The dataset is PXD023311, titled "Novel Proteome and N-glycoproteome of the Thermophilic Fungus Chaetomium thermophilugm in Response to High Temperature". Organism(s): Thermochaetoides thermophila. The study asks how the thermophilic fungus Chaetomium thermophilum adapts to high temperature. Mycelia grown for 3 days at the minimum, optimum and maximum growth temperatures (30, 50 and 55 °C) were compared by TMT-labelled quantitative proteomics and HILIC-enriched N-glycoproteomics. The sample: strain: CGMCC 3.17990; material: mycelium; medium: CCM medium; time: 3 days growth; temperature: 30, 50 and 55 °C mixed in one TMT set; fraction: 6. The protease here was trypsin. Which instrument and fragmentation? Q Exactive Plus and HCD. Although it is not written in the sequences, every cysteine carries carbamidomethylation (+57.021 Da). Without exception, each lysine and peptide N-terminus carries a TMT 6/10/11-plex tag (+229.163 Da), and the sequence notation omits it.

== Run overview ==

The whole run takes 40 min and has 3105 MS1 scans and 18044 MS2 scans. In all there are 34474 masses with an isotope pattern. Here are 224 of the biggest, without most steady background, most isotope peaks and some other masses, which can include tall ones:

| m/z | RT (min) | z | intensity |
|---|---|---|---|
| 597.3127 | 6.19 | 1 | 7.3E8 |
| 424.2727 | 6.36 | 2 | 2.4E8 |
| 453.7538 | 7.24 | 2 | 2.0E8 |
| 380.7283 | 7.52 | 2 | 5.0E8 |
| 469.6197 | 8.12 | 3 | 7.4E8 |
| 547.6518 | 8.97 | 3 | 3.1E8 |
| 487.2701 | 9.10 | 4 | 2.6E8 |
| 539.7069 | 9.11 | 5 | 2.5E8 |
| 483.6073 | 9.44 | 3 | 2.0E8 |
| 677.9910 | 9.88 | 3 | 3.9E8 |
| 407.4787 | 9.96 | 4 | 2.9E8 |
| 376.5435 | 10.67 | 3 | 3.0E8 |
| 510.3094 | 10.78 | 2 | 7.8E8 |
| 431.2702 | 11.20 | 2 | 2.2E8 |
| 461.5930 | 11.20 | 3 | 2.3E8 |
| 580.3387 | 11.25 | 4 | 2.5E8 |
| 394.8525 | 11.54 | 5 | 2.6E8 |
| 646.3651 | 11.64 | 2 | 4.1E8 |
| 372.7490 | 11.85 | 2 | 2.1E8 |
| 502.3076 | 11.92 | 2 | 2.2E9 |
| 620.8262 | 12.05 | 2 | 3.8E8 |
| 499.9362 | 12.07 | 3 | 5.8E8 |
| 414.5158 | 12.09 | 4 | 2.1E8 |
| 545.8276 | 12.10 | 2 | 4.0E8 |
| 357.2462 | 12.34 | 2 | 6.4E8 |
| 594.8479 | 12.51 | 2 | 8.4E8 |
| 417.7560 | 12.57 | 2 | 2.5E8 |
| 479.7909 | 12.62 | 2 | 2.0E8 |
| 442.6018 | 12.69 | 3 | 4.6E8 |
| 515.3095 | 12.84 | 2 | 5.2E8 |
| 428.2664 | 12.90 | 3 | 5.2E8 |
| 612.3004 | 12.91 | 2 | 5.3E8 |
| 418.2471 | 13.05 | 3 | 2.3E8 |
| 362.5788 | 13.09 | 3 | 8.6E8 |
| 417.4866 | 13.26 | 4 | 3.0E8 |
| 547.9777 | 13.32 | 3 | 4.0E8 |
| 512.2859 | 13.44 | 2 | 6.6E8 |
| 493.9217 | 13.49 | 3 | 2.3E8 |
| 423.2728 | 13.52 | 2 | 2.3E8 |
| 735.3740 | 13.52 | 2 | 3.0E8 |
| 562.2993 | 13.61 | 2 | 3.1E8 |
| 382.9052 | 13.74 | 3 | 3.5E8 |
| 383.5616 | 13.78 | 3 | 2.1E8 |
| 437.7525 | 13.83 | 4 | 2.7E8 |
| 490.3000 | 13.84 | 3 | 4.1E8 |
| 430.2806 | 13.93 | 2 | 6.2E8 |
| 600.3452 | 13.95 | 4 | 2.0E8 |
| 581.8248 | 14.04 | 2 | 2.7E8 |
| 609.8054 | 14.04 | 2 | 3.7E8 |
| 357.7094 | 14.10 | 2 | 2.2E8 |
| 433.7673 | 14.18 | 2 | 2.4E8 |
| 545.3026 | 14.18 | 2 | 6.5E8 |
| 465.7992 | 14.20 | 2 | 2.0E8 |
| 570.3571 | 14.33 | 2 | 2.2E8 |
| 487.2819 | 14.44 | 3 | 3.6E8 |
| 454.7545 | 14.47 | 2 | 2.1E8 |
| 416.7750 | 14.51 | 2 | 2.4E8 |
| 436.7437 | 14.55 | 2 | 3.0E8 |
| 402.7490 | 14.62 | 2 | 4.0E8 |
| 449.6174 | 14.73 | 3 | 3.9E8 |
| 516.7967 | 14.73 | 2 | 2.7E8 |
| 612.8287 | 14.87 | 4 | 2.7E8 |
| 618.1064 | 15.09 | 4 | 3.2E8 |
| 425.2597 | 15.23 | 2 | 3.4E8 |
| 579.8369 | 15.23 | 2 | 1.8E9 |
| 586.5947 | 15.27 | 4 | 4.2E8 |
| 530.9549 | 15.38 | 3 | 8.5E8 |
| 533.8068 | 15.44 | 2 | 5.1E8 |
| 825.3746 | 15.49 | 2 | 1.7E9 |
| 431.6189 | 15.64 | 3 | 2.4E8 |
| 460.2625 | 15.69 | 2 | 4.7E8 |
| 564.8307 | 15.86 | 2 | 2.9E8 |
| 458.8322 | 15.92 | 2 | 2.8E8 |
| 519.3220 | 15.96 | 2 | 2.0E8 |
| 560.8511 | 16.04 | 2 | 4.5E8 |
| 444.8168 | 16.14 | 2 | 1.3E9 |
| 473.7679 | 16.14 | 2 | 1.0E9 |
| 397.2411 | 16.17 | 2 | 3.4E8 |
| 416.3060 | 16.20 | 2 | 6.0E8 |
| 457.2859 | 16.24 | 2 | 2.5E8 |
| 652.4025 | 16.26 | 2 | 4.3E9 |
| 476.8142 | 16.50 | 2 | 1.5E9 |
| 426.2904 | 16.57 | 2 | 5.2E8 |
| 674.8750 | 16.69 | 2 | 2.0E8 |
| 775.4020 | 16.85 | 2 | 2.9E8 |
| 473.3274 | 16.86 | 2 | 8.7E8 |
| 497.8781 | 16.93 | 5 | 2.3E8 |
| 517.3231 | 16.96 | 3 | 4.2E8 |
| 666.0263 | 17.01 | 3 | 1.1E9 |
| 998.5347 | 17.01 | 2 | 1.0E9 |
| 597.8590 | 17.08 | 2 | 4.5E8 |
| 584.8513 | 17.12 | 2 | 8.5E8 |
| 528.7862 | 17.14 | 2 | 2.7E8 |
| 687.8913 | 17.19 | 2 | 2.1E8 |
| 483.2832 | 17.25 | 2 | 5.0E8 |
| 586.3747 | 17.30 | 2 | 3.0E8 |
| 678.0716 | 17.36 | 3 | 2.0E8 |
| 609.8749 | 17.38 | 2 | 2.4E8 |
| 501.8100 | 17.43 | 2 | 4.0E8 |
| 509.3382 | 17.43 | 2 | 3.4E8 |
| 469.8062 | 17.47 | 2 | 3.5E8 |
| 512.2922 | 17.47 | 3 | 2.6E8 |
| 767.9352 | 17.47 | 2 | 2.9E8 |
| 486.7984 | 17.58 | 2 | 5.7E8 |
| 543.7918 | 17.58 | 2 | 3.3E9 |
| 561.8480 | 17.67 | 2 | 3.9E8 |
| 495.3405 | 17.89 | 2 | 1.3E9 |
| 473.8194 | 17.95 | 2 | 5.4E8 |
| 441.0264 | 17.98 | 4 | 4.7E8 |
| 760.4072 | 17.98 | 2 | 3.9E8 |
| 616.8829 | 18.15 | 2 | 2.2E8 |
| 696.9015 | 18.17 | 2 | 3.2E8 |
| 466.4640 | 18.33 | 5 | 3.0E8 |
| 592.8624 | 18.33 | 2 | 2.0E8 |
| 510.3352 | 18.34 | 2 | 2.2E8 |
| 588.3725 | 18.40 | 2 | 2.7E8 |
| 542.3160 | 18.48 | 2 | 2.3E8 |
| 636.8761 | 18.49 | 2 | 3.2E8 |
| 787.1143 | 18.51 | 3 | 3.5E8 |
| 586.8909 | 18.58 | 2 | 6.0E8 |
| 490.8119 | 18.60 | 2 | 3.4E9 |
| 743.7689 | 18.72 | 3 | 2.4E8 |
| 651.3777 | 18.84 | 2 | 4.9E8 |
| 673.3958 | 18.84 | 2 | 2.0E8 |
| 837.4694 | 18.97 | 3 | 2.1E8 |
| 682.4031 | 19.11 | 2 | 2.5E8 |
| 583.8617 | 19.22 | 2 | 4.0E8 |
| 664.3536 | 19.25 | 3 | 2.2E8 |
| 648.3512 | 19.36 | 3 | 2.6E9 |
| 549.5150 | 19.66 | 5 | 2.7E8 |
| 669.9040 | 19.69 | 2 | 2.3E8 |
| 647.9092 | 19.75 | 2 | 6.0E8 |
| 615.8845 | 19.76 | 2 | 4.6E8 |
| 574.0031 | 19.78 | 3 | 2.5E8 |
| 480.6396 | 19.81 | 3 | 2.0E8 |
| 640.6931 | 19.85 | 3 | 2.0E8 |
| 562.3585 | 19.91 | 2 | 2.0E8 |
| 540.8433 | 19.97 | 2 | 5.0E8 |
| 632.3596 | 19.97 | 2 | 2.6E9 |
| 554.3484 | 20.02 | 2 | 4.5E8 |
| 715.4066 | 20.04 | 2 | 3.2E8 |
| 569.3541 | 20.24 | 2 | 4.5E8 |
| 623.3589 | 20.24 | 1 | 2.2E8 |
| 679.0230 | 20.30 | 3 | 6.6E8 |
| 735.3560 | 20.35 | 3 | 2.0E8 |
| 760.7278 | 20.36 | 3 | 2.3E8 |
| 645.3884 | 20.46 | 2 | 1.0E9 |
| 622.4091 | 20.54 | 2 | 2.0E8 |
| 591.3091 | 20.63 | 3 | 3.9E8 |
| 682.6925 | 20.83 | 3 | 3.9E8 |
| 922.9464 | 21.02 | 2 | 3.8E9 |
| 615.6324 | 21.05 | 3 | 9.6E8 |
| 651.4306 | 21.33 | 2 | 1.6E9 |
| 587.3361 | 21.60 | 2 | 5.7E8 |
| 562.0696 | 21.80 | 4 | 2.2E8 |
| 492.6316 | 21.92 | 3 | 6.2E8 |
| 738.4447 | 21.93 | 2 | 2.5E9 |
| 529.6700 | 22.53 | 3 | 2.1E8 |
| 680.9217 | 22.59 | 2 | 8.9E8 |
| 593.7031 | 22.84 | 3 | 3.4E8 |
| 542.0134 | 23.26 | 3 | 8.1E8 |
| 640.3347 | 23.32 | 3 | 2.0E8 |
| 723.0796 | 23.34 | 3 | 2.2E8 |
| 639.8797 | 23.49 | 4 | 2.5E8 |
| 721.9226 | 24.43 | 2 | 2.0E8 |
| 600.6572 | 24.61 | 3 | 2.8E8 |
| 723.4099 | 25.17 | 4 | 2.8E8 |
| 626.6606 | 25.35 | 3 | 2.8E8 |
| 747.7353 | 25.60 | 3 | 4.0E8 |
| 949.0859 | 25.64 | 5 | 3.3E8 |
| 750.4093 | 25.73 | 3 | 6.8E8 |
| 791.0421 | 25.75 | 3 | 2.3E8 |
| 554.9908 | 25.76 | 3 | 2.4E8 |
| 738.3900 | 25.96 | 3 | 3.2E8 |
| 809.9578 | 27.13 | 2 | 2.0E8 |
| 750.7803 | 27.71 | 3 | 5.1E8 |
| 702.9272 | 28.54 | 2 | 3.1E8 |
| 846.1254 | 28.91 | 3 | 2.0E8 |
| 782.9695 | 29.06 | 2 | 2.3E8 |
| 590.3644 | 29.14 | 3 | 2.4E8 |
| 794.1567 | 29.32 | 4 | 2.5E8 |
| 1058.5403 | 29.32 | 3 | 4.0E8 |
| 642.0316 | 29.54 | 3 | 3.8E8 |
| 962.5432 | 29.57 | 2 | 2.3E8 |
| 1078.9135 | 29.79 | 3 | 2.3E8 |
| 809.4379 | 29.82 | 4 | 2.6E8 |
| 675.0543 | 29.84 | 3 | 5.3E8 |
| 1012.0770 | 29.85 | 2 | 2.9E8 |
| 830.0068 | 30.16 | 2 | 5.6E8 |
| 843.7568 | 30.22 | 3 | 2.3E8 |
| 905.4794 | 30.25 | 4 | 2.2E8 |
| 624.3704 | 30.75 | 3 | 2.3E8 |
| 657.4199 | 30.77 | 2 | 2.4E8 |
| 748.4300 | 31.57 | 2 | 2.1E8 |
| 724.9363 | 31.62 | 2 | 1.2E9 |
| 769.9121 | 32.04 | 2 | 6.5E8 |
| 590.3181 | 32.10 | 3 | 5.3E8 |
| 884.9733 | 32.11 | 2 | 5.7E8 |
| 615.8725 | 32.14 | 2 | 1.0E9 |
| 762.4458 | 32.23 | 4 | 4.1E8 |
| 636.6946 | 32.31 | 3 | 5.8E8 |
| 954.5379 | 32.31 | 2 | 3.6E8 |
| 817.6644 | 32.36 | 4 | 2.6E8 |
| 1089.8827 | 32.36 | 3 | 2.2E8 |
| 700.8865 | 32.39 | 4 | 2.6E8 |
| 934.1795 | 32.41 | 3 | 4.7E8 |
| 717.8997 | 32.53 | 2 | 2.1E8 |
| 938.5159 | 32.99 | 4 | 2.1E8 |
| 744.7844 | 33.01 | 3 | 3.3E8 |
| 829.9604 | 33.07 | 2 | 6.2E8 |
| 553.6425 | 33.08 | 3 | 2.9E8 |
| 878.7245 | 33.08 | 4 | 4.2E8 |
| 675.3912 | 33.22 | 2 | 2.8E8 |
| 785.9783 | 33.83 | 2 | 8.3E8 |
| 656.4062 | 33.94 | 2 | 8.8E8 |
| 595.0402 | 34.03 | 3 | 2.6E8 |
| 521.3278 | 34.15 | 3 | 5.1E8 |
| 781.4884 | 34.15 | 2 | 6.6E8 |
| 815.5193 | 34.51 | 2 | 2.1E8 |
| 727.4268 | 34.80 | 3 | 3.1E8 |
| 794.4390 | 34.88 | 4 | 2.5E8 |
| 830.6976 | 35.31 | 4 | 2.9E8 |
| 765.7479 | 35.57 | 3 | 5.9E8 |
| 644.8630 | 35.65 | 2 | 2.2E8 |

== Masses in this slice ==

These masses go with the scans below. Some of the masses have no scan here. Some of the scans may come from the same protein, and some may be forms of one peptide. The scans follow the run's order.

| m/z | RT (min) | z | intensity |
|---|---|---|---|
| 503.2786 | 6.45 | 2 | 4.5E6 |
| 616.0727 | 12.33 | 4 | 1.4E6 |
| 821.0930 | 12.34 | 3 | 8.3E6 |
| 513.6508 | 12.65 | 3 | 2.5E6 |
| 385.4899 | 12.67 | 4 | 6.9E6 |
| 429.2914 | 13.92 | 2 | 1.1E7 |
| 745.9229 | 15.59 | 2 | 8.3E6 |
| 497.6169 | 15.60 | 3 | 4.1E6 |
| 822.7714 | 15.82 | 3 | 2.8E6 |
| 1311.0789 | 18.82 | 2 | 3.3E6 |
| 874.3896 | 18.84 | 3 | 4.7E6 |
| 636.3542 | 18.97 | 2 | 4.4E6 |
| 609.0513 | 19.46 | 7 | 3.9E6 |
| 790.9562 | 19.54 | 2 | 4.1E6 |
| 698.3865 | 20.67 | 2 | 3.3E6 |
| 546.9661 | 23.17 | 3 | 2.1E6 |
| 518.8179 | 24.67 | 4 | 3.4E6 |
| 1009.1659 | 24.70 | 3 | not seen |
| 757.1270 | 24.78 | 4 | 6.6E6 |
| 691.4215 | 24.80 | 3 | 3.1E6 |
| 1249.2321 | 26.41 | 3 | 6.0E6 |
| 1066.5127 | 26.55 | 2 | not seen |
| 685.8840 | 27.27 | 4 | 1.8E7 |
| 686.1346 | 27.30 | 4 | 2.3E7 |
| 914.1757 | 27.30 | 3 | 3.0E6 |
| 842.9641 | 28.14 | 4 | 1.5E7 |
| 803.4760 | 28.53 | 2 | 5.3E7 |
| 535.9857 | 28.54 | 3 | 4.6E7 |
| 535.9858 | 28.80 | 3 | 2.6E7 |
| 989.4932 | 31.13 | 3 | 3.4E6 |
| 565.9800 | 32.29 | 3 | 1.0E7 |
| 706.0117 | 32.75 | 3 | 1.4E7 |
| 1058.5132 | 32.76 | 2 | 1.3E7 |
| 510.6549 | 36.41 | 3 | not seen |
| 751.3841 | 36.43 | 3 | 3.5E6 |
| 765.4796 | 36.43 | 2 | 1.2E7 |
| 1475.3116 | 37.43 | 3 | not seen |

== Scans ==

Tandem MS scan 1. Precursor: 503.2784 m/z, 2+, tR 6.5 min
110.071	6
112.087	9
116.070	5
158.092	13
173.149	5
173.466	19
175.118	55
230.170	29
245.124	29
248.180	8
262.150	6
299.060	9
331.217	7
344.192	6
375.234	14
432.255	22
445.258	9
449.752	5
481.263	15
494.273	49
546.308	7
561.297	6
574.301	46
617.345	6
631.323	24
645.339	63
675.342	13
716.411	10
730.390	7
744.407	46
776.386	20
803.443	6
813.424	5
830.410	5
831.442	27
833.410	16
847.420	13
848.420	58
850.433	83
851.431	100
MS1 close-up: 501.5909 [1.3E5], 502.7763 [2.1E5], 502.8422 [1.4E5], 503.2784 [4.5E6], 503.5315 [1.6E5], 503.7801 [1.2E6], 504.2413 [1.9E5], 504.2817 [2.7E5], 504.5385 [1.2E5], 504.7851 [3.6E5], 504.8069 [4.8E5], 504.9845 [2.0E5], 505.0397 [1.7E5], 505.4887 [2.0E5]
Candidates, best first: {"TNEAVSR": 0.99}
From: Glutamate carboxypeptidase-like protein (CTHT_0040340, G0S9Y6, Chaetomium thermophilum)
Peak assignments: 112.087 imm(R-NH3), 158.092 y1-NH3, 175.118 y1, 230.170 intact tag, 245.124 y2-NH3, 262.150 y2, 331.217 b1, 344.192 y3-NH3, 432.255 y4, 445.258 b2, 494.273 prec-H2O(2+), 546.308 a3, 561.297 y5, 574.301 b3, 617.345 a4, 645.339 b4, 675.342 y6, 716.411 a5, 744.407 b5, 803.443 a6, 813.424 b6-H2O, 831.442 b6

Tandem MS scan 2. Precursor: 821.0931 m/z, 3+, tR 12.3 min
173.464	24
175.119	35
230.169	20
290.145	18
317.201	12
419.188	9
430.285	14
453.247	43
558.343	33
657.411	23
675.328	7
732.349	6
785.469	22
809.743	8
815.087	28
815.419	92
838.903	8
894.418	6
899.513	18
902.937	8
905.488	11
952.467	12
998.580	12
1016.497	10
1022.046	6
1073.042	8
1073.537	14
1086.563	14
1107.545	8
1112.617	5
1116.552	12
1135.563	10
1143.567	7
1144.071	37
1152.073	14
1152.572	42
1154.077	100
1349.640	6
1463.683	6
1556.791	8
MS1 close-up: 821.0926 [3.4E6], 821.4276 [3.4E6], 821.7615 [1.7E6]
Candidates, best first: {"SLQVQNVNNQSDKEEDR": 0.99}
From: Zinc finger domain-containing protein (CTHT_0036810, G0S7M0, Chaetomium thermophilum)
Peak assignments: 175.119 y1, 230.169 intact tag, 290.145 y2, 317.201 b1, 419.188 y3, 430.285 b2, 453.247 y5(2+), 558.343 b3, 657.411 b4, 675.328 y9(2+), 732.349 y10(2+), 785.469 b5, 815.087 prec-H2O(3+), 815.419 prec-NH3(3+), 838.903 y12(2+), 894.418 y13-NH3(2+), 899.513 b6, 902.937 y13(2+), 905.488 y5, 952.467 y14(2+), 998.580 b7, 1016.497 y15(2+), 1022.046 b14(2+), 1073.042 y16(2+), 1073.537 y16(2+) isotope, 1086.563 b15(2+), 1107.545 y7, 1112.617 b8, 1135.563 b16-NH3(2+), 1144.071 b16(2+), 1349.640 y9, 1463.683 y10, 1556.791 b12

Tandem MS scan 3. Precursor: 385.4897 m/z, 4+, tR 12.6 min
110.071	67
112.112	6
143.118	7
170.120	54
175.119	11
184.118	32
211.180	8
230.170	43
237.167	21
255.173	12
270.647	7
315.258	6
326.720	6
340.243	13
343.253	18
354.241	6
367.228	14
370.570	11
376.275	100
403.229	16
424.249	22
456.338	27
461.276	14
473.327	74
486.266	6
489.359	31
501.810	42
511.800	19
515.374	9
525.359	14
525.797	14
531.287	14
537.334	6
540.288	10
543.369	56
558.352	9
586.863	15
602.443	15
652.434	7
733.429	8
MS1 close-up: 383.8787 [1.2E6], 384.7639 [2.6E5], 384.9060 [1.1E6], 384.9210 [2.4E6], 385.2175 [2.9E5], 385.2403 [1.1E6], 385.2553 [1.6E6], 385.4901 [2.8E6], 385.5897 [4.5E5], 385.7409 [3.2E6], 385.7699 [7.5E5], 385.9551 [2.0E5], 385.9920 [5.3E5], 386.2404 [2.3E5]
Candidates, best first: {"HGILRDEIK": 0.99}
From: S-adenosyl-L-methionine-dependent methyltransferase (CTHT_0037410, G0S7Y2, Chaetomium thermophilum)
Peak assignments: 110.071 imm(H), 184.118 b1(2+), 230.170 intact tag, 367.228 b1, 376.275 y1, 424.249 b2, 461.276 b6(2+), 489.359 y2, 501.810 y6(2+), 525.797 b7(2+), 537.334 b3, 558.352 y7(2+), 586.863 y8(2+), 733.429 y4

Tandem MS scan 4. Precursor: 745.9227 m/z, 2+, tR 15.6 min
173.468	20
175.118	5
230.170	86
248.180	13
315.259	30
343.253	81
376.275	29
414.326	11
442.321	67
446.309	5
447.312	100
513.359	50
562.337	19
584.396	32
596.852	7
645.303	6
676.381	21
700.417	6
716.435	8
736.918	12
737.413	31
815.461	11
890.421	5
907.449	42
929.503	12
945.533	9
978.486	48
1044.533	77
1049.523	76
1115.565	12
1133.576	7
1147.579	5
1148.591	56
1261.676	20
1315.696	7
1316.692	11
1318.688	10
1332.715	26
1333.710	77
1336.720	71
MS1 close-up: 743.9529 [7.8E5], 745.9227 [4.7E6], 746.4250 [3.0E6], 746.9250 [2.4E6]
Candidates, best first: {"LVAACANDAK": 0.99}
From: chitin synthase (CTHT_0030060, G0S3N8, Chaetomium thermophilum)
Peak assignments: 230.170 intact tag, 315.259 a1, 343.253 b1, 376.275 y1, 414.326 a2, 442.321 b2, 447.312 y2, 513.359 b3, 562.337 y3, 584.396 b4, 676.381 y4, 736.918 prec-H2O(2+), 737.413 prec-NH3(2+), 815.461 b6, 890.421 y6-NH3, 907.449 y6, 929.503 b7, 978.486 y7, 1044.533 b8, 1049.523 y8, 1115.565 b9, 1148.591 y9

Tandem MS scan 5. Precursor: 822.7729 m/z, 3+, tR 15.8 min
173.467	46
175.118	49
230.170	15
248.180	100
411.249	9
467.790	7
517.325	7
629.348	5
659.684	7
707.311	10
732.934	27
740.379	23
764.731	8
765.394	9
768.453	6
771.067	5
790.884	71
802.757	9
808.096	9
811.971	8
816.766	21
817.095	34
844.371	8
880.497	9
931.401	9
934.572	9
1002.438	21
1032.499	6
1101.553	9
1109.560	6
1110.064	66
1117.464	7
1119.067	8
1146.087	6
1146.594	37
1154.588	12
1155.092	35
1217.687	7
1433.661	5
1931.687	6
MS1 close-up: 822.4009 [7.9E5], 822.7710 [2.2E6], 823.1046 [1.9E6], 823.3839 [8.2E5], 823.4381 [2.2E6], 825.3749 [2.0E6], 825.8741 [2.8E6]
Candidates, best first: no reliable match

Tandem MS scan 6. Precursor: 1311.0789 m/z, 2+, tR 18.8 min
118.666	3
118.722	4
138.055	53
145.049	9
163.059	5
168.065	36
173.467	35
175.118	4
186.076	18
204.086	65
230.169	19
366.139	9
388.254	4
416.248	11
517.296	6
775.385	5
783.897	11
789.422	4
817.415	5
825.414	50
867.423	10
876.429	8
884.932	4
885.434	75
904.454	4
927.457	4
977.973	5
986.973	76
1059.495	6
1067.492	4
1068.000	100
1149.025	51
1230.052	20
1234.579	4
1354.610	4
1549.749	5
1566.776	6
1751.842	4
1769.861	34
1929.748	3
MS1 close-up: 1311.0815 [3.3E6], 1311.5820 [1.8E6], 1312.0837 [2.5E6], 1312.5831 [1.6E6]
Candidates, best first: {"WTGGWSATN[Glycan:HexNAc2Hex4]TTR": 0.90}
From: Serine-type peptidase-like protein (CTHT_0045610, G0S9E9, Chaetomium thermophilum)
Peak assignments: 138.055 HexNAc fragment oxonium, 168.065 HexNAc-2H2O oxonium, 175.118 y1, 186.076 HexNAc-H2O oxonium, 204.086 HexNAc oxonium, 230.169 intact tag, 366.139 HexHexNAc oxonium, 388.254 a1, 416.248 b1, 517.296 b2, 783.897 Y0(2+), 789.422 a5, 817.415 b5, 885.434 Y1(2+), 904.454 b6, 986.973 Y2(2+), 1068.000 Y3(2+), 1149.025 Y4(2+), 1230.052 Y5(2+), 1566.776 Y0, 1769.861 Y1

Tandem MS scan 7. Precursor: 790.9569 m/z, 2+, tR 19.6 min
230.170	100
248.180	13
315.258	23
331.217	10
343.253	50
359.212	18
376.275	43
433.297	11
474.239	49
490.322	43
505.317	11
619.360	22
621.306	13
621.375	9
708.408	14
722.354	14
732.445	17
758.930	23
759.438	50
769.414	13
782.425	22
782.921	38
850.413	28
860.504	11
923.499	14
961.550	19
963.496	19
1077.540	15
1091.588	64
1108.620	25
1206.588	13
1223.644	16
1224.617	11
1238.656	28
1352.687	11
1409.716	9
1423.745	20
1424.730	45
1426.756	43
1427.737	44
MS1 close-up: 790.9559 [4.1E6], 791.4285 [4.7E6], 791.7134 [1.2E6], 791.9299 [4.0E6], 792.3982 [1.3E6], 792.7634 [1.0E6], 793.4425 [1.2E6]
Candidates, best first: {"IFPASQSSTGK": 0.99}
From: Serine-type peptidase-like protein (CTHT_0045610, G0S9E9, Chaetomium thermophilum)
Peak assignments: 230.170 intact tag, 315.258 a1, 343.253 b1, 376.275 y1, 433.297 y2, 490.322 b2, 621.375 y4, 708.408 y5, 923.499 y7, 1091.588 y9, 1238.656 y10

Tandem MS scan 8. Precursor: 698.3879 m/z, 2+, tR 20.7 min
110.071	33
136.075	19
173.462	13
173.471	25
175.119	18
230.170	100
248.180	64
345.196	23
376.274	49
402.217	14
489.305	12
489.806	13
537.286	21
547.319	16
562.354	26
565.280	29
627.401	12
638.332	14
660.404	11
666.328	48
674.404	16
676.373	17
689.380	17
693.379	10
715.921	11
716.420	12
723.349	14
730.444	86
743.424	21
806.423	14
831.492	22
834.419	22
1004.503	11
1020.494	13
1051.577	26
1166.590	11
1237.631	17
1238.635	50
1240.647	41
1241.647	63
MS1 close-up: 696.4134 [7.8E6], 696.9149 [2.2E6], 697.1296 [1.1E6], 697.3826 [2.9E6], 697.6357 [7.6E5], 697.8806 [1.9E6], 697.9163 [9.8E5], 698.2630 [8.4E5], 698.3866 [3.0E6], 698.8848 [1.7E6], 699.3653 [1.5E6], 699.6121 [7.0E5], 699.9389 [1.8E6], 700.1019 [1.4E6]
Candidates, best first: {"DGYTPAWK": 0.99}
From: proline--tRNA ligase (CTHT_0036140, G0S7A3, Chaetomium thermophilum)
Peak assignments: 136.075 imm(Y), 230.170 intact tag, 345.196 b1, 376.274 y1, 402.217 b2, 537.286 a3, 562.354 y2, 565.280 b3, 638.332 a4, 666.328 b4, 689.380 prec-H2O(2+), 730.444 y4, 806.423 a6, 831.492 y5, 834.419 b6, 1020.494 b7, 1051.577 y7

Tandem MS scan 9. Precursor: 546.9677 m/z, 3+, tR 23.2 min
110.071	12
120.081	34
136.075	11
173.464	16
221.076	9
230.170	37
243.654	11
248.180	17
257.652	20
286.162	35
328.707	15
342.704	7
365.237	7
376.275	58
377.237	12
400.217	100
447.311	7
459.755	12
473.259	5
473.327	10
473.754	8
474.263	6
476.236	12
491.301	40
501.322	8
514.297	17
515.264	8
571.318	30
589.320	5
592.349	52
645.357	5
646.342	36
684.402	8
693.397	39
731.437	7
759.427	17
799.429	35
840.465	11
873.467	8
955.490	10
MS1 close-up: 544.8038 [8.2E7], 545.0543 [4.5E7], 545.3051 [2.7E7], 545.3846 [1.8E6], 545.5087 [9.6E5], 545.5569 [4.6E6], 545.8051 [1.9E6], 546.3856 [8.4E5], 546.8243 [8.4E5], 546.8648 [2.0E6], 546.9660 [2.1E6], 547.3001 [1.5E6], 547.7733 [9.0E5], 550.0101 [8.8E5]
Candidates, best first: none found

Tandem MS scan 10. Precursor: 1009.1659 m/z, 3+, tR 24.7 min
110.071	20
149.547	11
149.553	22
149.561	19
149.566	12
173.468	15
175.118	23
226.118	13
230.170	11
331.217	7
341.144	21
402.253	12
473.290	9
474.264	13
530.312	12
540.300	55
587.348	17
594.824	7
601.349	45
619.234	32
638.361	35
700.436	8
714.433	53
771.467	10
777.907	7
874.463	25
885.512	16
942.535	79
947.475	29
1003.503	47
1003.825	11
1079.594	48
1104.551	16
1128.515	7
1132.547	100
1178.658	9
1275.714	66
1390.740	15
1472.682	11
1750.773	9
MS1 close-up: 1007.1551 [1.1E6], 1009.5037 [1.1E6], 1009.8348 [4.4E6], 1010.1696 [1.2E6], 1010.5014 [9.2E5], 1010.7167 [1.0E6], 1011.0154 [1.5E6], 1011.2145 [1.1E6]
Candidates, best first: {"TAAGALCEEPQDYDPVHGNAILAIDR": 0.99}
From: Kynurenine 3-monooxygenase (BNA4, G0S2M8, Chaetomium thermophilum)
Peak assignments: 110.071 imm(H), 175.118 y1, 226.118 internal PQ, 230.170 intact tag, 331.217 b1, 341.144 internal PQD, 402.253 b2, 473.290 b3, 474.264 y4, 530.312 b4, 540.300 y10(2+), 587.348 y5, 601.349 b5, 619.234 internal PQDYD, 638.361 y12(2+), 700.436 y6, 714.433 b6, 771.467 y7, 874.463 b7, 885.512 y8, 942.535 y9, 947.475 y17(2+), 1003.503 b8, 1079.594 y10, 1104.551 a9, 1132.547 b9, 1178.658 y11, 1275.714 y12, 1390.740 y13, 1472.682 b12, 1750.773 b14

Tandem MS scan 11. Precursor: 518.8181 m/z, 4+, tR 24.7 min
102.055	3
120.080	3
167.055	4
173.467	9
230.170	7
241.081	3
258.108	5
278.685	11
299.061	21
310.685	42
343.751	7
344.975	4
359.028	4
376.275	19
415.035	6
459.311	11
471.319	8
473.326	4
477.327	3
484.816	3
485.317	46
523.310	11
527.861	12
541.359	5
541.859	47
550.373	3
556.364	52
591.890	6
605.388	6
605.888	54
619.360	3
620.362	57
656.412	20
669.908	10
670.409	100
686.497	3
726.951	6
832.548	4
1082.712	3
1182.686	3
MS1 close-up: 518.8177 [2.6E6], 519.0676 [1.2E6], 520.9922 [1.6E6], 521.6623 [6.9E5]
Candidates, best first: {"VKPWIQEIPM[Oxidation]K": 0.99}
From: alcohol dehydrogenase (NADP(+)) (CTHT_0000590, G0RYU3, Chaetomium thermophilum)
Peak assignments: 102.055 imm(E), 230.170 intact tag, 258.108 internal QE, 278.685 y3-CH4SO(2+), 310.685 y3(2+), 343.751 b2(2+), 376.275 y1, 459.311 y2-CH4SO, 485.317 b4(2+), 523.310 y2, 541.859 b5(2+), 556.364 y3-CH4SO, 605.888 b6(2+), 620.362 y3, 670.409 b7(2+), 686.497 b2, 726.951 b8(2+), 1082.712 b5

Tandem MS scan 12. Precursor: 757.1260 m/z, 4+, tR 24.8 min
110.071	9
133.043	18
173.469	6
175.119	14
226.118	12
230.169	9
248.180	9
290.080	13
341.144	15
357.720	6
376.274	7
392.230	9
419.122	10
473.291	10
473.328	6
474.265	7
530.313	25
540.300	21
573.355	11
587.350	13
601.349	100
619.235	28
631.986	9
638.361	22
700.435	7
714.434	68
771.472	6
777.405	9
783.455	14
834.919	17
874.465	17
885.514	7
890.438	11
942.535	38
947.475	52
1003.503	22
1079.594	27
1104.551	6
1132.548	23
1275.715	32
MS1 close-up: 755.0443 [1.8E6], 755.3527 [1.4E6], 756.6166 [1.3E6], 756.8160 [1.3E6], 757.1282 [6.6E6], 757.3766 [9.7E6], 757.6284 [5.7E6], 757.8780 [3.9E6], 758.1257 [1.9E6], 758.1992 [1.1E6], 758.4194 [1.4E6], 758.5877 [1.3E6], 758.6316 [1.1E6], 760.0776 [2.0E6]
The same neutral mass as scan 10, at another charge and at about the same time. Recurring here: that scan's y7, y8, y9, y10, y10(2+), y12, y12(2+) and y17(2+).
Candidates, best first: {"TAAGALCEEPQDYDPVHGNAILAIDR": 0.99}
From: Kynurenine 3-monooxygenase (BNA4, G0S2M8, Chaetomium thermophilum)
Peak assignments: 110.071 imm(H), 133.043 imm(C(cam)), 175.119 y1, 226.118 internal PQ, 230.169 intact tag, 290.080 internal CE, 341.144 internal PQD, 419.122 internal CEE, 473.291 b3, 474.265 y4, 530.313 b4, 540.300 y10(2+), 573.355 a5, 587.350 y5, 601.349 b5, 619.235 internal PQDYD, 631.986 y17(3+), 638.361 y12(2+), 700.435 y6, 714.434 b6, 771.472 y7, 777.405 y14(2+), 834.919 y15(2+), 874.465 b7, 885.514 y8, 890.438 y16-NH3(2+), 942.535 y9, 947.475 y17(2+), 1003.503 b8, 1079.594 y10, 1104.551 a9, 1132.548 b9, 1275.715 y12

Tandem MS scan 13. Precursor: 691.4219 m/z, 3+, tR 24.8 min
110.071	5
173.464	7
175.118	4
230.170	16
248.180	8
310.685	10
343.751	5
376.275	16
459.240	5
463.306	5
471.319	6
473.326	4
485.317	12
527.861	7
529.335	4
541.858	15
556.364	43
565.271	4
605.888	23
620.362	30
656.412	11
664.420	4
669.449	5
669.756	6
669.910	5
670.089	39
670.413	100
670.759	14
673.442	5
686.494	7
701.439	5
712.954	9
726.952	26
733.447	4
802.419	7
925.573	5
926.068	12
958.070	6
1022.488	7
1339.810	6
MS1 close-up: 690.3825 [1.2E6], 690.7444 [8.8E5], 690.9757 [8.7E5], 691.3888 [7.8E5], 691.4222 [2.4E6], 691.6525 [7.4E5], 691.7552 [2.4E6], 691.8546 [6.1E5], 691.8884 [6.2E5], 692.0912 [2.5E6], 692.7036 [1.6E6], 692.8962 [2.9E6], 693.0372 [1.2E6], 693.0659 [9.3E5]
Same neutral mass as scan 11, at another charge and at about the same time. Recurring here: that scan's b4(2+), b5(2+), b6(2+), b7(2+), b8(2+), y1, y3 and y3(2+).
Candidates, best first: {"VKPWIQEIPM[Oxidation]K": 0.99}
From: alcohol dehydrogenase (NADP(+)) (CTHT_0000590, G0RYU3, Chaetomium thermophilum)
Peak assignments: 230.170 intact tag, 310.685 y3(2+), 343.751 b2(2+), 376.275 y1, 485.317 b4(2+), 541.858 b5(2+), 556.364 y3-CH4SO, 605.888 b6(2+), 620.362 y3, 669.449 y4-CH4SO, 670.089 prec-CH4SO(3+), 670.413 b7(2+), 686.494 b2, 726.952 b8(2+), 733.447 y4, 1339.810 b7

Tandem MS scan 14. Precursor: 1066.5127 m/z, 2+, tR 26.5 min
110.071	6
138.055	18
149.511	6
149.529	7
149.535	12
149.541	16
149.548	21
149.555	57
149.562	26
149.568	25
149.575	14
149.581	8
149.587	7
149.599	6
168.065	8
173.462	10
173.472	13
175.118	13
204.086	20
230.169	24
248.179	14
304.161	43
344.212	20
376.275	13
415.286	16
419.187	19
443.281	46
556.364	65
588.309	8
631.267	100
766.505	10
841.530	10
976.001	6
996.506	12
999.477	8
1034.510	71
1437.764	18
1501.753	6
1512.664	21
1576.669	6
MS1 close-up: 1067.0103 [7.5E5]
Candidates, best first: {"NVLPICAM[Oxidation]LEDPDDER": 0.99}
From: S-adenosyl-L-methionine-dependent methyltransferase (CTHT_0037410, G0S7Y2, Chaetomium thermophilum)
Peak assignments: 175.118 y1, 230.169 intact tag, 304.161 y2, 344.212 b1, 415.286 a2, 419.187 y3, 443.281 b2, 556.364 b3, 631.267 y5, 766.505 b5, 1034.510 prec-CH4SO(2+), 1437.764 b11-CH4SO, 1501.753 b11, 1512.664 y13-CH4SO, 1576.669 y13

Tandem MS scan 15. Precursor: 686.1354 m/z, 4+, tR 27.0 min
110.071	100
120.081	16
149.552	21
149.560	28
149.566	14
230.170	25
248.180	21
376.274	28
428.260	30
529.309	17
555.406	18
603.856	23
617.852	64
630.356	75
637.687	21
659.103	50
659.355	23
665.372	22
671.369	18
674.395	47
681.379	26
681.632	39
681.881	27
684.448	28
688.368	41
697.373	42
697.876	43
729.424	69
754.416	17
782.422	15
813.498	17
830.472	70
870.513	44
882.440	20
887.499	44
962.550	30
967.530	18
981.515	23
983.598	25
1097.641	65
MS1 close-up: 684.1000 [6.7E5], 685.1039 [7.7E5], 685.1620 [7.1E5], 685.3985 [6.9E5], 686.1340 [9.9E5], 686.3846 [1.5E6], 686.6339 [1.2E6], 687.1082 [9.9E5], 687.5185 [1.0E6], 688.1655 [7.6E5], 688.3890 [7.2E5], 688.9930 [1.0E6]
Candidates, best first: {"LLVEEGLNHLPTVEHTVTTPVGR via the M+1 peak": 0.99}
From: uracil phosphoribosyltransferase (CTHT_0028000, G0S7F9, Chaetomium thermophilum)
Peak assignments: 110.071 imm(H), 230.170 intact tag, 428.260 y4, 529.309 y5, 555.406 b3, 617.852 b9(2+), 630.356 y6, 637.687 b15(3+), 671.369 b16(3+), 674.395 b10(2+), 681.379 prec-H2O(4+), 681.632 prec-NH3(4+), 681.881 prec-NH3(4+) isotope, 684.448 b4, 688.368 y13-H2O(2+), 697.373 y13(2+), 697.876 y13(2+) isotope, 729.424 y7, 813.498 b5, 830.472 y8, 870.513 b6, 887.499 b14(2+), 967.530 y9, 983.598 b7, 1097.641 b8

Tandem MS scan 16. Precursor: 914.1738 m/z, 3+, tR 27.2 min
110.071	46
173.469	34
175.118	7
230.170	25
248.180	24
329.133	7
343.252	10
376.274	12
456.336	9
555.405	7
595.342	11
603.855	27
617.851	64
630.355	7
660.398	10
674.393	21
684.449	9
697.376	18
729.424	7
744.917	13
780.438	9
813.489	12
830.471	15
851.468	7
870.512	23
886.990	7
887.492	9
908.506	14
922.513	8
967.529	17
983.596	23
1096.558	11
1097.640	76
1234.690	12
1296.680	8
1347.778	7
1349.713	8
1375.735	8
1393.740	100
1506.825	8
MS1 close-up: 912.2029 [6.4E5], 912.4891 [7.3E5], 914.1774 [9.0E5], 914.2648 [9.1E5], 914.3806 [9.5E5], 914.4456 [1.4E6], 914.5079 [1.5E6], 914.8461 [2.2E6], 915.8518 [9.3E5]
Candidates, best first: {"LLVEEGLNHLPTVEHTVTTPVGR": 0.99}
From: uracil phosphoribosyltransferase (CTHT_0028000, G0S7F9, Chaetomium thermophilum)
Peak assignments: 110.071 imm(H), 175.118 y1, 230.170 intact tag, 343.252 b1, 456.336 b2, 555.405 b3, 617.851 b9(2+), 630.355 y6, 674.393 b10(2+), 684.449 b4, 697.376 y13(2+), 729.424 y7, 744.917 y14-H2O(2+), 813.489 b5, 830.471 y8, 870.512 b6, 887.492 b14(2+), 908.506 prec-NH3(3+), 967.529 y9, 983.596 b7, 1097.640 b8, 1234.690 b9, 1296.680 y12, 1347.778 b10, 1375.735 y13-H2O, 1393.740 y13, 1506.825 y14

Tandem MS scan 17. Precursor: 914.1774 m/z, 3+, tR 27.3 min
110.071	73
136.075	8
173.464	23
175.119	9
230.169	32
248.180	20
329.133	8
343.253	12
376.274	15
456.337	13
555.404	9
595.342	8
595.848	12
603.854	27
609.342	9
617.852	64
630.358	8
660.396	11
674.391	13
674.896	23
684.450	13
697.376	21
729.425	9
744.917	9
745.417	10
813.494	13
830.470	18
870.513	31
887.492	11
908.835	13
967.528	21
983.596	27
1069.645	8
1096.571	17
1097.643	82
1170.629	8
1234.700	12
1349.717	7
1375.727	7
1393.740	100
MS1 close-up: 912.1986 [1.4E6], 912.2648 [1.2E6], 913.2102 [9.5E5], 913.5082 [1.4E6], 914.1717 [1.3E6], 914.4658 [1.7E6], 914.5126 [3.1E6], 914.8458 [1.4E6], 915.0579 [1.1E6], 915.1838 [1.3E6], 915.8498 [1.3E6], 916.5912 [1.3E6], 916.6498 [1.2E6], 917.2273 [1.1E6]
The same precursor as scan 16 and at about the same time. Recurring here: that scan's b14(2+), y1, y6, y7, y8, y9, y13 and y13(2+).
Candidates, best first: {"LLVEEGLNHLPTVEHTVTTPVGR": 0.99}
From: uracil phosphoribosyltransferase (CTHT_0028000, G0S7F9, Chaetomium thermophilum)
Peak assignments: 110.071 imm(H), 175.119 y1, 230.169 intact tag, 343.253 b1, 456.337 b2, 555.404 b3, 609.342 b9-NH3(2+), 617.852 b9(2+), 630.358 y6, 674.391 b10(2+), 684.450 b4, 697.376 y13(2+), 729.425 y7, 744.917 y14-H2O(2+), 745.417 y14-H2O(2+) isotope, 813.494 b5, 830.470 y8, 870.513 b6, 887.492 b14(2+), 967.528 y9, 983.596 b7, 1069.645 a8, 1096.571 y10, 1097.643 b8, 1234.700 b9, 1375.727 y13-H2O, 1393.740 y13

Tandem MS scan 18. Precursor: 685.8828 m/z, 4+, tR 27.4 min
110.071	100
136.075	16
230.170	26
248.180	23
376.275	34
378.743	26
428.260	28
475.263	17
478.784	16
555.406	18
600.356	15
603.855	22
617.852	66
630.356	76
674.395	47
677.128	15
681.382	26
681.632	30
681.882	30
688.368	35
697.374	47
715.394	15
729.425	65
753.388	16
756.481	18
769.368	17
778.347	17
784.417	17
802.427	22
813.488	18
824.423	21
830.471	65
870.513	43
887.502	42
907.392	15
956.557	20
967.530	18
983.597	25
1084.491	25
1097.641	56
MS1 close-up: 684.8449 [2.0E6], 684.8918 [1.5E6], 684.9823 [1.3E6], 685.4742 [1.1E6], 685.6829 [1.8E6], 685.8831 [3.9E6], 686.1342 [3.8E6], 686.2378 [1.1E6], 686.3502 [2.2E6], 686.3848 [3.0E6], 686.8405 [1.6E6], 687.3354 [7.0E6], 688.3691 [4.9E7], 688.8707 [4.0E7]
Same neutral mass as scan 16, in a different charge state and at about the same time. The peaks in common include that scan's b9(2+), b10(2+), b14(2+), y6, y7, y8, y9 and y13(2+).
Candidates, best first: {"LLVEEGLNHLPTVEHTVTTPVGR": 0.99}
From: uracil phosphoribosyltransferase (CTHT_0028000, G0S7F9, Chaetomium thermophilum)
Peak assignments: 110.071 imm(H), 230.170 intact tag, 428.260 y4, 475.263 y9-H2O(2+), 555.406 b3, 617.852 b9(2+), 630.356 y6, 674.395 b10(2+), 681.382 prec-H2O(4+), 681.632 prec-NH3(4+), 681.882 prec-NH3(4+) isotope, 688.368 y13-H2O(2+), 697.374 y13(2+), 729.425 y7, 813.488 b5, 830.471 y8, 870.513 b6, 887.502 b14(2+), 967.530 y9, 983.597 b7, 1097.641 b8

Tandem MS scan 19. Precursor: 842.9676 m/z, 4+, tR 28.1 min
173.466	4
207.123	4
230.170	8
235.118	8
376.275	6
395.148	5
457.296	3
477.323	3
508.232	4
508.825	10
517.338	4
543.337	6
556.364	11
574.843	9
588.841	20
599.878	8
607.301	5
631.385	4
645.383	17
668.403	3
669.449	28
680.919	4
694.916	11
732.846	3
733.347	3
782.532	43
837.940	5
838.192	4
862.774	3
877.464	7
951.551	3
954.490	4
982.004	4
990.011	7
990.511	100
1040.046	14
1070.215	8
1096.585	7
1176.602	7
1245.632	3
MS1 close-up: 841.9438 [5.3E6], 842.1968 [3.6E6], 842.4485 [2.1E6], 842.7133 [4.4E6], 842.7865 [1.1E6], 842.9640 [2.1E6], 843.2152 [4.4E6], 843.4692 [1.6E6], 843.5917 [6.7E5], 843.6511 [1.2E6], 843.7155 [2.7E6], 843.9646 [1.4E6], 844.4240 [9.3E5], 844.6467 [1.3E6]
Candidates, best first: {"NLVIIPHCLVPECEEQIKEMTK via the M+1 peak": 0.99}
From: proline--tRNA ligase (CTHT_0036140, G0S7A3, Chaetomium thermophilum)
Peak assignments: 207.123 internal PH-CO, 230.170 intact tag, 235.118 internal PH, 376.275 y1, 395.148 internal PHC, 457.296 b2, 477.323 y2, 508.232 internal IPHC, 508.825 b7(2+), 556.364 b3, 588.841 b8(2+), 607.301 internal PHCLV, 645.383 b9(2+), 668.403 y7(2+), 669.449 b4, 694.916 b10(2+), 782.532 b5, 862.774 y17(3+), 877.464 y10(2+), 982.004 y12-NH3(2+), 990.511 y12(2+), 1040.046 y13(2+), 1096.585 y14(2+), 1176.602 y15(2+)

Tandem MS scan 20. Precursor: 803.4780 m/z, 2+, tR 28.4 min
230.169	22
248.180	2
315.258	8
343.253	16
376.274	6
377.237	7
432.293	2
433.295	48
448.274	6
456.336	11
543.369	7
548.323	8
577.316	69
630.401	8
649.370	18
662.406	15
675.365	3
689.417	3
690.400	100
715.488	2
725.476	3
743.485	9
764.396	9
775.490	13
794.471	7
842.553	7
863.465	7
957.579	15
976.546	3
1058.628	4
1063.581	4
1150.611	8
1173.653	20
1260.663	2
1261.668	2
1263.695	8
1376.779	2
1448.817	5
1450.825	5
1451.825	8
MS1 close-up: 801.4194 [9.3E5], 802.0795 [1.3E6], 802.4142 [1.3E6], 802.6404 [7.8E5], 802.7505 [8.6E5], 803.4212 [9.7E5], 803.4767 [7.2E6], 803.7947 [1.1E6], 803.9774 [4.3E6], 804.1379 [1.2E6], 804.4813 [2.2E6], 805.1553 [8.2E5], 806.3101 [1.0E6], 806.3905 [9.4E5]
Candidates, best first: {"ILSSLVDTN[Deamidated]GK": 0.99}
From: Glutamate carboxypeptidase-like protein (CTHT_0040340, G0S9Y6, Chaetomium thermophilum)
Peak assignments: 230.169 intact tag, 315.258 a1, 343.253 b1, 376.274 y1, 433.295 y2, 456.336 b2, 543.369 b3, 548.323 y3, 630.401 b4, 649.370 y4, 715.488 a5, 725.476 b5-H2O, 743.485 b5, 764.396 y5, 794.471 prec-H2O(2+), 842.553 b6, 863.465 y6, 957.579 b7, 976.546 y7, 1058.628 b8, 1063.581 y8, 1150.611 y9, 1173.653 b9, 1263.695 y10

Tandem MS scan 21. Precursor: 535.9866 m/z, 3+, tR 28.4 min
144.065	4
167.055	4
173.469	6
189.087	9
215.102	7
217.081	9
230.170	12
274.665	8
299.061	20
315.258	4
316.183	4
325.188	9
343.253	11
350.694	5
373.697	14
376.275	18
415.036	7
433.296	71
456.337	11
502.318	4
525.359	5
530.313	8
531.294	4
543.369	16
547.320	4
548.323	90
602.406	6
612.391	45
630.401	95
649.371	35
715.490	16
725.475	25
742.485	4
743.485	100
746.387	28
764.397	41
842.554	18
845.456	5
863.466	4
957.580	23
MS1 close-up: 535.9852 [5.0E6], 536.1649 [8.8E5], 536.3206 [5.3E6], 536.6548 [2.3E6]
Same neutral mass as scan 20, at another charge and at about the same time. Shared peaks include scan 20's b6, b7, y1, y2, y3, y4, y5 and y6.
Candidates, best first: {"ILSSLVDTN[Deamidated]GK": 0.99}
From: Glutamate carboxypeptidase-like protein (CTHT_0040340, G0S9Y6, Chaetomium thermophilum)
Peak assignments: 189.087 internal DT-CO, 215.102 internal VD, 217.081 internal DT, 230.170 intact tag, 274.665 y3(2+), 315.258 a1, 316.183 y4-H2O(2+), 325.188 y4(2+), 343.253 b1, 373.697 y5-H2O(2+), 376.275 y1, 433.296 y2, 456.337 b2, 525.359 b3-H2O, 530.313 prec-NH3(3+), 531.294 y3-NH3, 543.369 b3, 548.323 y3, 602.406 a4, 612.391 b4-H2O, 630.401 b4, 649.371 y4, 715.490 a5, 725.475 b5-H2O, 743.485 b5, 746.387 y5-H2O, 764.397 y5, 842.554 b6, 845.456 y6-H2O, 863.466 y6, 957.580 b7

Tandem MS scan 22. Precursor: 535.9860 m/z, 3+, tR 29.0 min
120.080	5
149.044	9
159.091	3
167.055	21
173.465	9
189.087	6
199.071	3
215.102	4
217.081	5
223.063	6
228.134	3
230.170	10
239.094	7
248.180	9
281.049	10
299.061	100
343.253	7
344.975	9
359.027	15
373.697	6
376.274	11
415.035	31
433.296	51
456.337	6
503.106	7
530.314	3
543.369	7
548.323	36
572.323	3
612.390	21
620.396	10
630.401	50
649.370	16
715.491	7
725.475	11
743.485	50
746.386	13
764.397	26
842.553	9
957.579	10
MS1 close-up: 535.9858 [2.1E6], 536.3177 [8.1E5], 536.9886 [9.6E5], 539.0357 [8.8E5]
The same precursor as scan 21. Shared peaks include that scan's b5, b6, b7, y1, y2, y3, y4 and y5.
Candidates, best first: {"ILSSLVDTN[Deamidated]GK": 0.99}
From: Glutamate carboxypeptidase-like protein (CTHT_0040340, G0S9Y6, Chaetomium thermophilum)
Peak assignments: 189.087 internal DT-CO, 199.071 internal DT-H2O, 215.102 internal VD, 217.081 internal DT, 230.170 intact tag, 343.253 b1, 373.697 y5-H2O(2+), 376.274 y1, 433.296 y2, 456.337 b2, 530.314 prec-NH3(3+), 543.369 b3, 548.323 y3, 612.390 b4-H2O, 630.401 b4, 649.370 y4, 715.491 a5, 725.475 b5-H2O, 743.485 b5, 746.386 y5-H2O, 764.397 y5, 842.553 b6, 957.579 b7

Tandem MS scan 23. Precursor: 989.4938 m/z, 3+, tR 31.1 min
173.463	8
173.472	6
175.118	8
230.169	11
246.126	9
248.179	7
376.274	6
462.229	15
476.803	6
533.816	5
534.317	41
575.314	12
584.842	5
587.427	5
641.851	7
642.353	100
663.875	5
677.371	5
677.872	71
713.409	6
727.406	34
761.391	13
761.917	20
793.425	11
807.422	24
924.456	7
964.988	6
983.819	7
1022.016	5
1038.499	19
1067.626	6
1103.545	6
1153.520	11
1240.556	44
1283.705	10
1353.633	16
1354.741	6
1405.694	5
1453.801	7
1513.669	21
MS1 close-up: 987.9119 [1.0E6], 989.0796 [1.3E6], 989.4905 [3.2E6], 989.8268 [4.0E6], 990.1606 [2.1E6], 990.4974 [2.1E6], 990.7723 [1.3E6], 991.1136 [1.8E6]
Candidates, best first: {"KFFADTDAVCISDNYWLGTER": 0.99}
From: Glutamate carboxypeptidase-like protein (CTHT_0040340, G0S9Y6, Chaetomium thermophilum)
Peak assignments: 175.118 y1, 230.169 intact tag, 462.229 y4, 476.803 b4(2+), 534.317 b5(2+), 575.314 y5, 584.842 b6(2+), 587.427 b1, 642.353 b7(2+), 677.872 b8(2+), 727.406 b9(2+), 761.391 y6, 807.422 b10(2+), 924.456 y7, 964.988 b13(2+), 983.819 prec-NH3(3+), 1022.016 b14(2+), 1038.499 y8, 1067.626 b5, 1103.545 b15(2+), 1153.520 y9, 1240.556 y10, 1283.705 b7, 1353.633 y11, 1354.741 b8, 1453.801 b9, 1513.669 y12

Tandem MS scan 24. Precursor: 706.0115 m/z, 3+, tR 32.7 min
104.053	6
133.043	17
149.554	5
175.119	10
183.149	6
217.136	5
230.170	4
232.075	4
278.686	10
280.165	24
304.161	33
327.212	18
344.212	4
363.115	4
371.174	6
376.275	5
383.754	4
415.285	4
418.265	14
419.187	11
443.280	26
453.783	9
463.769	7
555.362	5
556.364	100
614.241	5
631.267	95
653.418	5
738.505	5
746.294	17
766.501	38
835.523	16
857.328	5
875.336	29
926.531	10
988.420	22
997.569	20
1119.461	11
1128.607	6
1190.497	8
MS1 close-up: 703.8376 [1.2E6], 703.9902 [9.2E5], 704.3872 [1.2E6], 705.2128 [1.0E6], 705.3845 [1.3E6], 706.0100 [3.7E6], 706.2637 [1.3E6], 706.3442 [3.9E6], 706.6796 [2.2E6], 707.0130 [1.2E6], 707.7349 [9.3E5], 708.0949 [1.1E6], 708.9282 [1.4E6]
Relative to scan 14, the neutral mass is about 16.00 Da lighter. Shared peaks include that scan's b1, b2, b3, b5, y1, y2, y3 and y5.
Candidates, best first: {"NVLPICAMLEDPDDER": 0.99}
From: S-adenosyl-L-methionine-dependent methyltransferase (CTHT_0037410, G0S7Y2, Chaetomium thermophilum)
Peak assignments: 104.053 imm(M), 133.043 imm(C(cam)), 175.119 y1, 230.170 intact tag, 232.075 internal CA, 304.161 y2, 344.212 b1, 363.115 internal CAM, 371.174 internal PIC, 415.285 a2, 419.187 y3, 443.280 b2, 556.364 b3, 614.241 y5-NH3, 631.267 y5, 653.418 b4, 738.505 a5, 746.294 y6, 766.501 b5, 857.328 y7-H2O, 875.336 y7, 926.531 b6, 988.420 y8, 997.569 b7, 1119.461 y9, 1128.607 b8, 1190.497 y10

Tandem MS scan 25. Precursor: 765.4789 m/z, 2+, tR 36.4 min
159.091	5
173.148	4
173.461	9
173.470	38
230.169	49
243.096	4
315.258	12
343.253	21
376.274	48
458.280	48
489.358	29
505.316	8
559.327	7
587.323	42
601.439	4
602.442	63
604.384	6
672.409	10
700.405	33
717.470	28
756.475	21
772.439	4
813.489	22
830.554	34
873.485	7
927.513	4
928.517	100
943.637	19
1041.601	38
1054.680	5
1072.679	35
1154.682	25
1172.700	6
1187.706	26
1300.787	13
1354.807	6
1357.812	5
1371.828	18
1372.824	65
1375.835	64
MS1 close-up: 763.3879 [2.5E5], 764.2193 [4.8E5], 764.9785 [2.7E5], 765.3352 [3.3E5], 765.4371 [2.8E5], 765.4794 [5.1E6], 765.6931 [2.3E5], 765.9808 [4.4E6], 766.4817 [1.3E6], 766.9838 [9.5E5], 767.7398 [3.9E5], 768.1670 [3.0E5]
Candidates, best first: {"LDEILDILK": 0.99}
From: proline--tRNA ligase (CTHT_0036140, G0S7A3, Chaetomium thermophilum)
Peak assignments: 230.169 intact tag, 315.258 a1, 343.253 b1, 376.274 y1, 458.280 b2, 489.358 y2, 559.327 a3, 587.323 b3, 602.442 y3, 672.409 a4, 700.405 b4, 717.470 y4, 756.475 prec-H2O(2+), 813.489 b5, 830.554 y5, 928.517 b6, 943.637 y6, 1041.601 b7, 1072.679 y7, 1154.682 b8, 1187.706 y8

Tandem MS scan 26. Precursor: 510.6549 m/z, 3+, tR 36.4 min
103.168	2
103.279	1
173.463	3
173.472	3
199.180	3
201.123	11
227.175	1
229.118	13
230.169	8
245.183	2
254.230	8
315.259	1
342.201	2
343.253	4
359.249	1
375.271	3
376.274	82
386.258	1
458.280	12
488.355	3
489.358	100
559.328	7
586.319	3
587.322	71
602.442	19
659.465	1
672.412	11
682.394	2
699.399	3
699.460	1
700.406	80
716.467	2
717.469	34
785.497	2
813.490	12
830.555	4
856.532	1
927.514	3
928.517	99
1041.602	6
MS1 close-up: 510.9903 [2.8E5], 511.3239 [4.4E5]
The same neutral mass as scan 25, at another charge and at about the same time. The peaks in common include scan 25's b5, b6, b7, y1, y2, y3, y4 and y5.
Candidates, best first: {"LDEILDILK": 0.99}
From: proline--tRNA ligase (CTHT_0036140, G0S7A3, Chaetomium thermophilum)
Peak assignments: 199.180 internal IL-CO, 201.123 internal LD-CO, 227.175 internal IL, 229.118 internal LD, 230.169 intact tag, 245.183 y2(2+), 315.259 a1, 342.201 internal ILD, 343.253 b1, 359.249 y1-NH3, 376.274 y1, 458.280 b2, 489.358 y2, 559.328 a3, 587.322 b3, 602.442 y3, 672.412 a4, 682.394 b4-H2O, 699.460 y4-H2O, 700.406 b4, 717.469 y4, 785.497 a5, 813.490 b5, 830.555 y5, 928.517 b6, 1041.602 b7

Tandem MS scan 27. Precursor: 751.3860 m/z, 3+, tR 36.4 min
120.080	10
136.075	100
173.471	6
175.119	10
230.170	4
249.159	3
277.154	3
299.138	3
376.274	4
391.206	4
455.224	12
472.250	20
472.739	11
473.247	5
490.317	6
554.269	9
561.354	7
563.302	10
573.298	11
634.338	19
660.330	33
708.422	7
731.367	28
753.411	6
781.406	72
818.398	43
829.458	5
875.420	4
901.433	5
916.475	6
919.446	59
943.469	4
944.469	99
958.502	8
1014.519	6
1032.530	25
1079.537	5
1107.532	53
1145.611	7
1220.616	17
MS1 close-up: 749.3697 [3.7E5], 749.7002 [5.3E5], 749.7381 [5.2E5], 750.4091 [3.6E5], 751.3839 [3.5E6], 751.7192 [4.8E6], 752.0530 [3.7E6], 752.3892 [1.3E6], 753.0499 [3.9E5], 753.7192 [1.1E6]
Candidates, best first: {"AFDAFYYLLTSASTPAER": 0.99}
From: chitin synthase (CTHT_0030060, G0S3N8, Chaetomium thermophilum)
Peak assignments: 120.080 imm(F), 136.075 imm(Y), 175.119 y1, 230.170 intact tag, 249.159 internal YL-CO, 277.154 internal YL, 455.224 y4-NH3, 472.250 y4, 563.302 b3, 573.298 y5, 634.338 b4, 660.330 y6, 731.367 y7, 753.411 a5, 781.406 b5, 818.398 y8, 901.433 y9-H2O, 916.475 a6, 919.446 y9, 944.469 b6, 1014.519 y10-H2O, 1032.530 y10, 1079.537 a7, 1107.532 b7, 1145.611 y11, 1220.616 b8

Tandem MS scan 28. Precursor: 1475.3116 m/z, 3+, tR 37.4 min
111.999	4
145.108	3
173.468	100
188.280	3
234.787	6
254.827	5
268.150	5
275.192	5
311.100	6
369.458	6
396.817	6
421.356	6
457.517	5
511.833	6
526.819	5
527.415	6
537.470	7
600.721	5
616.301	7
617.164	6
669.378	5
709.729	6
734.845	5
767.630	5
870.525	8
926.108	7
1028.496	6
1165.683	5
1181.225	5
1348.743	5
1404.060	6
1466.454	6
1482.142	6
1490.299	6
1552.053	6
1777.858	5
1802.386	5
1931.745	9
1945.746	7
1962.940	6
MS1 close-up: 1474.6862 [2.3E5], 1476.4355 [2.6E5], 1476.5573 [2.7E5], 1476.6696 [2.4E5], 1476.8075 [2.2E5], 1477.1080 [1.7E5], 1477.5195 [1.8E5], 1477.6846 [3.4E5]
Candidates, best first: no confident match

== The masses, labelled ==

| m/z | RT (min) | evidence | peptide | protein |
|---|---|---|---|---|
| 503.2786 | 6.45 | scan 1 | TNEAVSR | Glutamate carboxypeptidase-like protein (G0S9Y6) |
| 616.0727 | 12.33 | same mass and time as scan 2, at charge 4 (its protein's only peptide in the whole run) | SLQVQNVNNQSDKEEDR | Zinc finger domain-containing protein (G0S7M0) (rests on one peptide) |
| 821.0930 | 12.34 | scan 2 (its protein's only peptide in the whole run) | SLQVQNVNNQSDKEEDR | Zinc finger domain-containing protein (G0S7M0) (rests on one peptide) |
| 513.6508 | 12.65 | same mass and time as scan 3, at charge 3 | HGILRDEIK | S-adenosyl-L-methionine-dependent methyltransferase (G0S7Y2) |
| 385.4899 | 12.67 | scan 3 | HGILRDEIK | S-adenosyl-L-methionine-dependent methyltransferase (G0S7Y2) |
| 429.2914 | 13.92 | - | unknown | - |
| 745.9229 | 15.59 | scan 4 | LVAACANDAK | chitin synthase (G0S3N8) |
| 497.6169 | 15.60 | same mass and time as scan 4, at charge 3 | LVAACANDAK | chitin synthase (G0S3N8) |
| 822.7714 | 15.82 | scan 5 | unknown | - |
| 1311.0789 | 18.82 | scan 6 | WTGGWSATN[Glycan:HexNAc2Hex4]TTR | Serine-type peptidase-like protein (G0S9E9) |
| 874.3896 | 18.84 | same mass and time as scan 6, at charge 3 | WTGGWSATN[Glycan:HexNAc2Hex4]TTR | Serine-type peptidase-like protein (G0S9E9) |
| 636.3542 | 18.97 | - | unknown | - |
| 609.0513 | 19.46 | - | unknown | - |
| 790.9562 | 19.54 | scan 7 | IFPASQSSTGK | Serine-type peptidase-like protein (G0S9E9) |
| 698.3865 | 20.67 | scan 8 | DGYTPAWK | proline--tRNA ligase (G0S7A3) |
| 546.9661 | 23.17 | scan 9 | unknown | - |
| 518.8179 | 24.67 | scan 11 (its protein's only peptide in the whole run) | VKPWIQEIPM[Oxidation]K | alcohol dehydrogenase (NADP(+)) (G0RYU3) (rests on one peptide) |
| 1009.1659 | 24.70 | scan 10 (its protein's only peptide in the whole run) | TAAGALCEEPQDYDPVHGNAILAIDR | BNA4 (rests on one peptide) |
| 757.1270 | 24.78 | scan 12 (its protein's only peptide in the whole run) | TAAGALCEEPQDYDPVHGNAILAIDR | BNA4 (rests on one peptide) |
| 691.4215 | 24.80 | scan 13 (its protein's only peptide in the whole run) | VKPWIQEIPM[Oxidation]K | alcohol dehydrogenase (NADP(+)) (G0RYU3) (rests on one peptide) |
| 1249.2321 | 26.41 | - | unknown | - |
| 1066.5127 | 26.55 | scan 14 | NVLPICAM[Oxidation]LEDPDDER | S-adenosyl-L-methionine-dependent methyltransferase (G0S7Y2) |
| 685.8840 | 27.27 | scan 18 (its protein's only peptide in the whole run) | LLVEEGLNHLPTVEHTVTTPVGR | uracil phosphoribosyltransferase (G0S7F9) (rests on one peptide) |
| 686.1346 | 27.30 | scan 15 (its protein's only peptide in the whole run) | LLVEEGLNHLPTVEHTVTTPVGR via the M+1 peak | uracil phosphoribosyltransferase (G0S7F9) (rests on one peptide) |
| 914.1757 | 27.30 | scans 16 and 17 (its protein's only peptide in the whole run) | LLVEEGLNHLPTVEHTVTTPVGR | uracil phosphoribosyltransferase (G0S7F9) (rests on one peptide) |
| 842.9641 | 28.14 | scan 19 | NLVIIPHCLVPECEEQIKEMTK via the M+1 peak | proline--tRNA ligase (G0S7A3) |
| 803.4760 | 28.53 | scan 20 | ILSSLVDTN[Deamidated]GK | Glutamate carboxypeptidase-like protein (G0S9Y6) |
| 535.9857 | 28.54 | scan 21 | ILSSLVDTN[Deamidated]GK | Glutamate carboxypeptidase-like protein (G0S9Y6) |
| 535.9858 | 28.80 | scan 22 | ILSSLVDTN[Deamidated]GK | Glutamate carboxypeptidase-like protein (G0S9Y6) |
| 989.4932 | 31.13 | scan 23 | KFFADTDAVCISDNYWLGTER | Glutamate carboxypeptidase-like protein (G0S9Y6) |
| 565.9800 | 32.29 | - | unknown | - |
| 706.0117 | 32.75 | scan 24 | NVLPICAMLEDPDDER | S-adenosyl-L-methionine-dependent methyltransferase (G0S7Y2) |
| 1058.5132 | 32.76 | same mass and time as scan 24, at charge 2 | NVLPICAMLEDPDDER | S-adenosyl-L-methionine-dependent methyltransferase (G0S7Y2) |
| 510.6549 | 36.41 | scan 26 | LDEILDILK | proline--tRNA ligase (G0S7A3) |
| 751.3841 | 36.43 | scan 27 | AFDAFYYLLTSASTPAER | chitin synthase (G0S3N8) |
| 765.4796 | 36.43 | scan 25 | LDEILDILK | proline--tRNA ligase (G0S7A3) |
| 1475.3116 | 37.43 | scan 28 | unknown | - |

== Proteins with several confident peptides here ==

- Scans 1, 20, 21, 22 and 23: 3 peptides of Glutamate carboxypeptidase-like protein (CTHT_0040340, G0S9Y6, Chaetomium thermophilum). These scans cover residues 267-287, 330-340 and 437-443 of its 560 residues.
- Scans 3, 14 and 24: 2 peptides of S-adenosyl-L-methionine-dependent methyltransferase (CTHT_0037410, G0S7Y2, Chaetomium thermophilum). These scans cover residues 95-110 and 185-193 of its 241 residues.
- Scans 4 and 27: 2 peptides of chitin synthase (CTHT_0030060, G0S3N8, Chaetomium thermophilum). These scans cover residues 193-210 and 1255-1264 of its 1789 residues.
- Scans 6 and 7: 2 peptides of Serine-type peptidase-like protein (CTHT_0045610, G0S9E9, Chaetomium thermophilum). These scans cover residues 426-436 and 453-464 of its 551 residues.
- Scans 8, 19, 25 and 26: 3 peptides of proline--tRNA ligase (CTHT_0036140, G0S7A3, Chaetomium thermophilum). These scans cover residues 352-360, 372-379 and 466-487 of its 546 residues.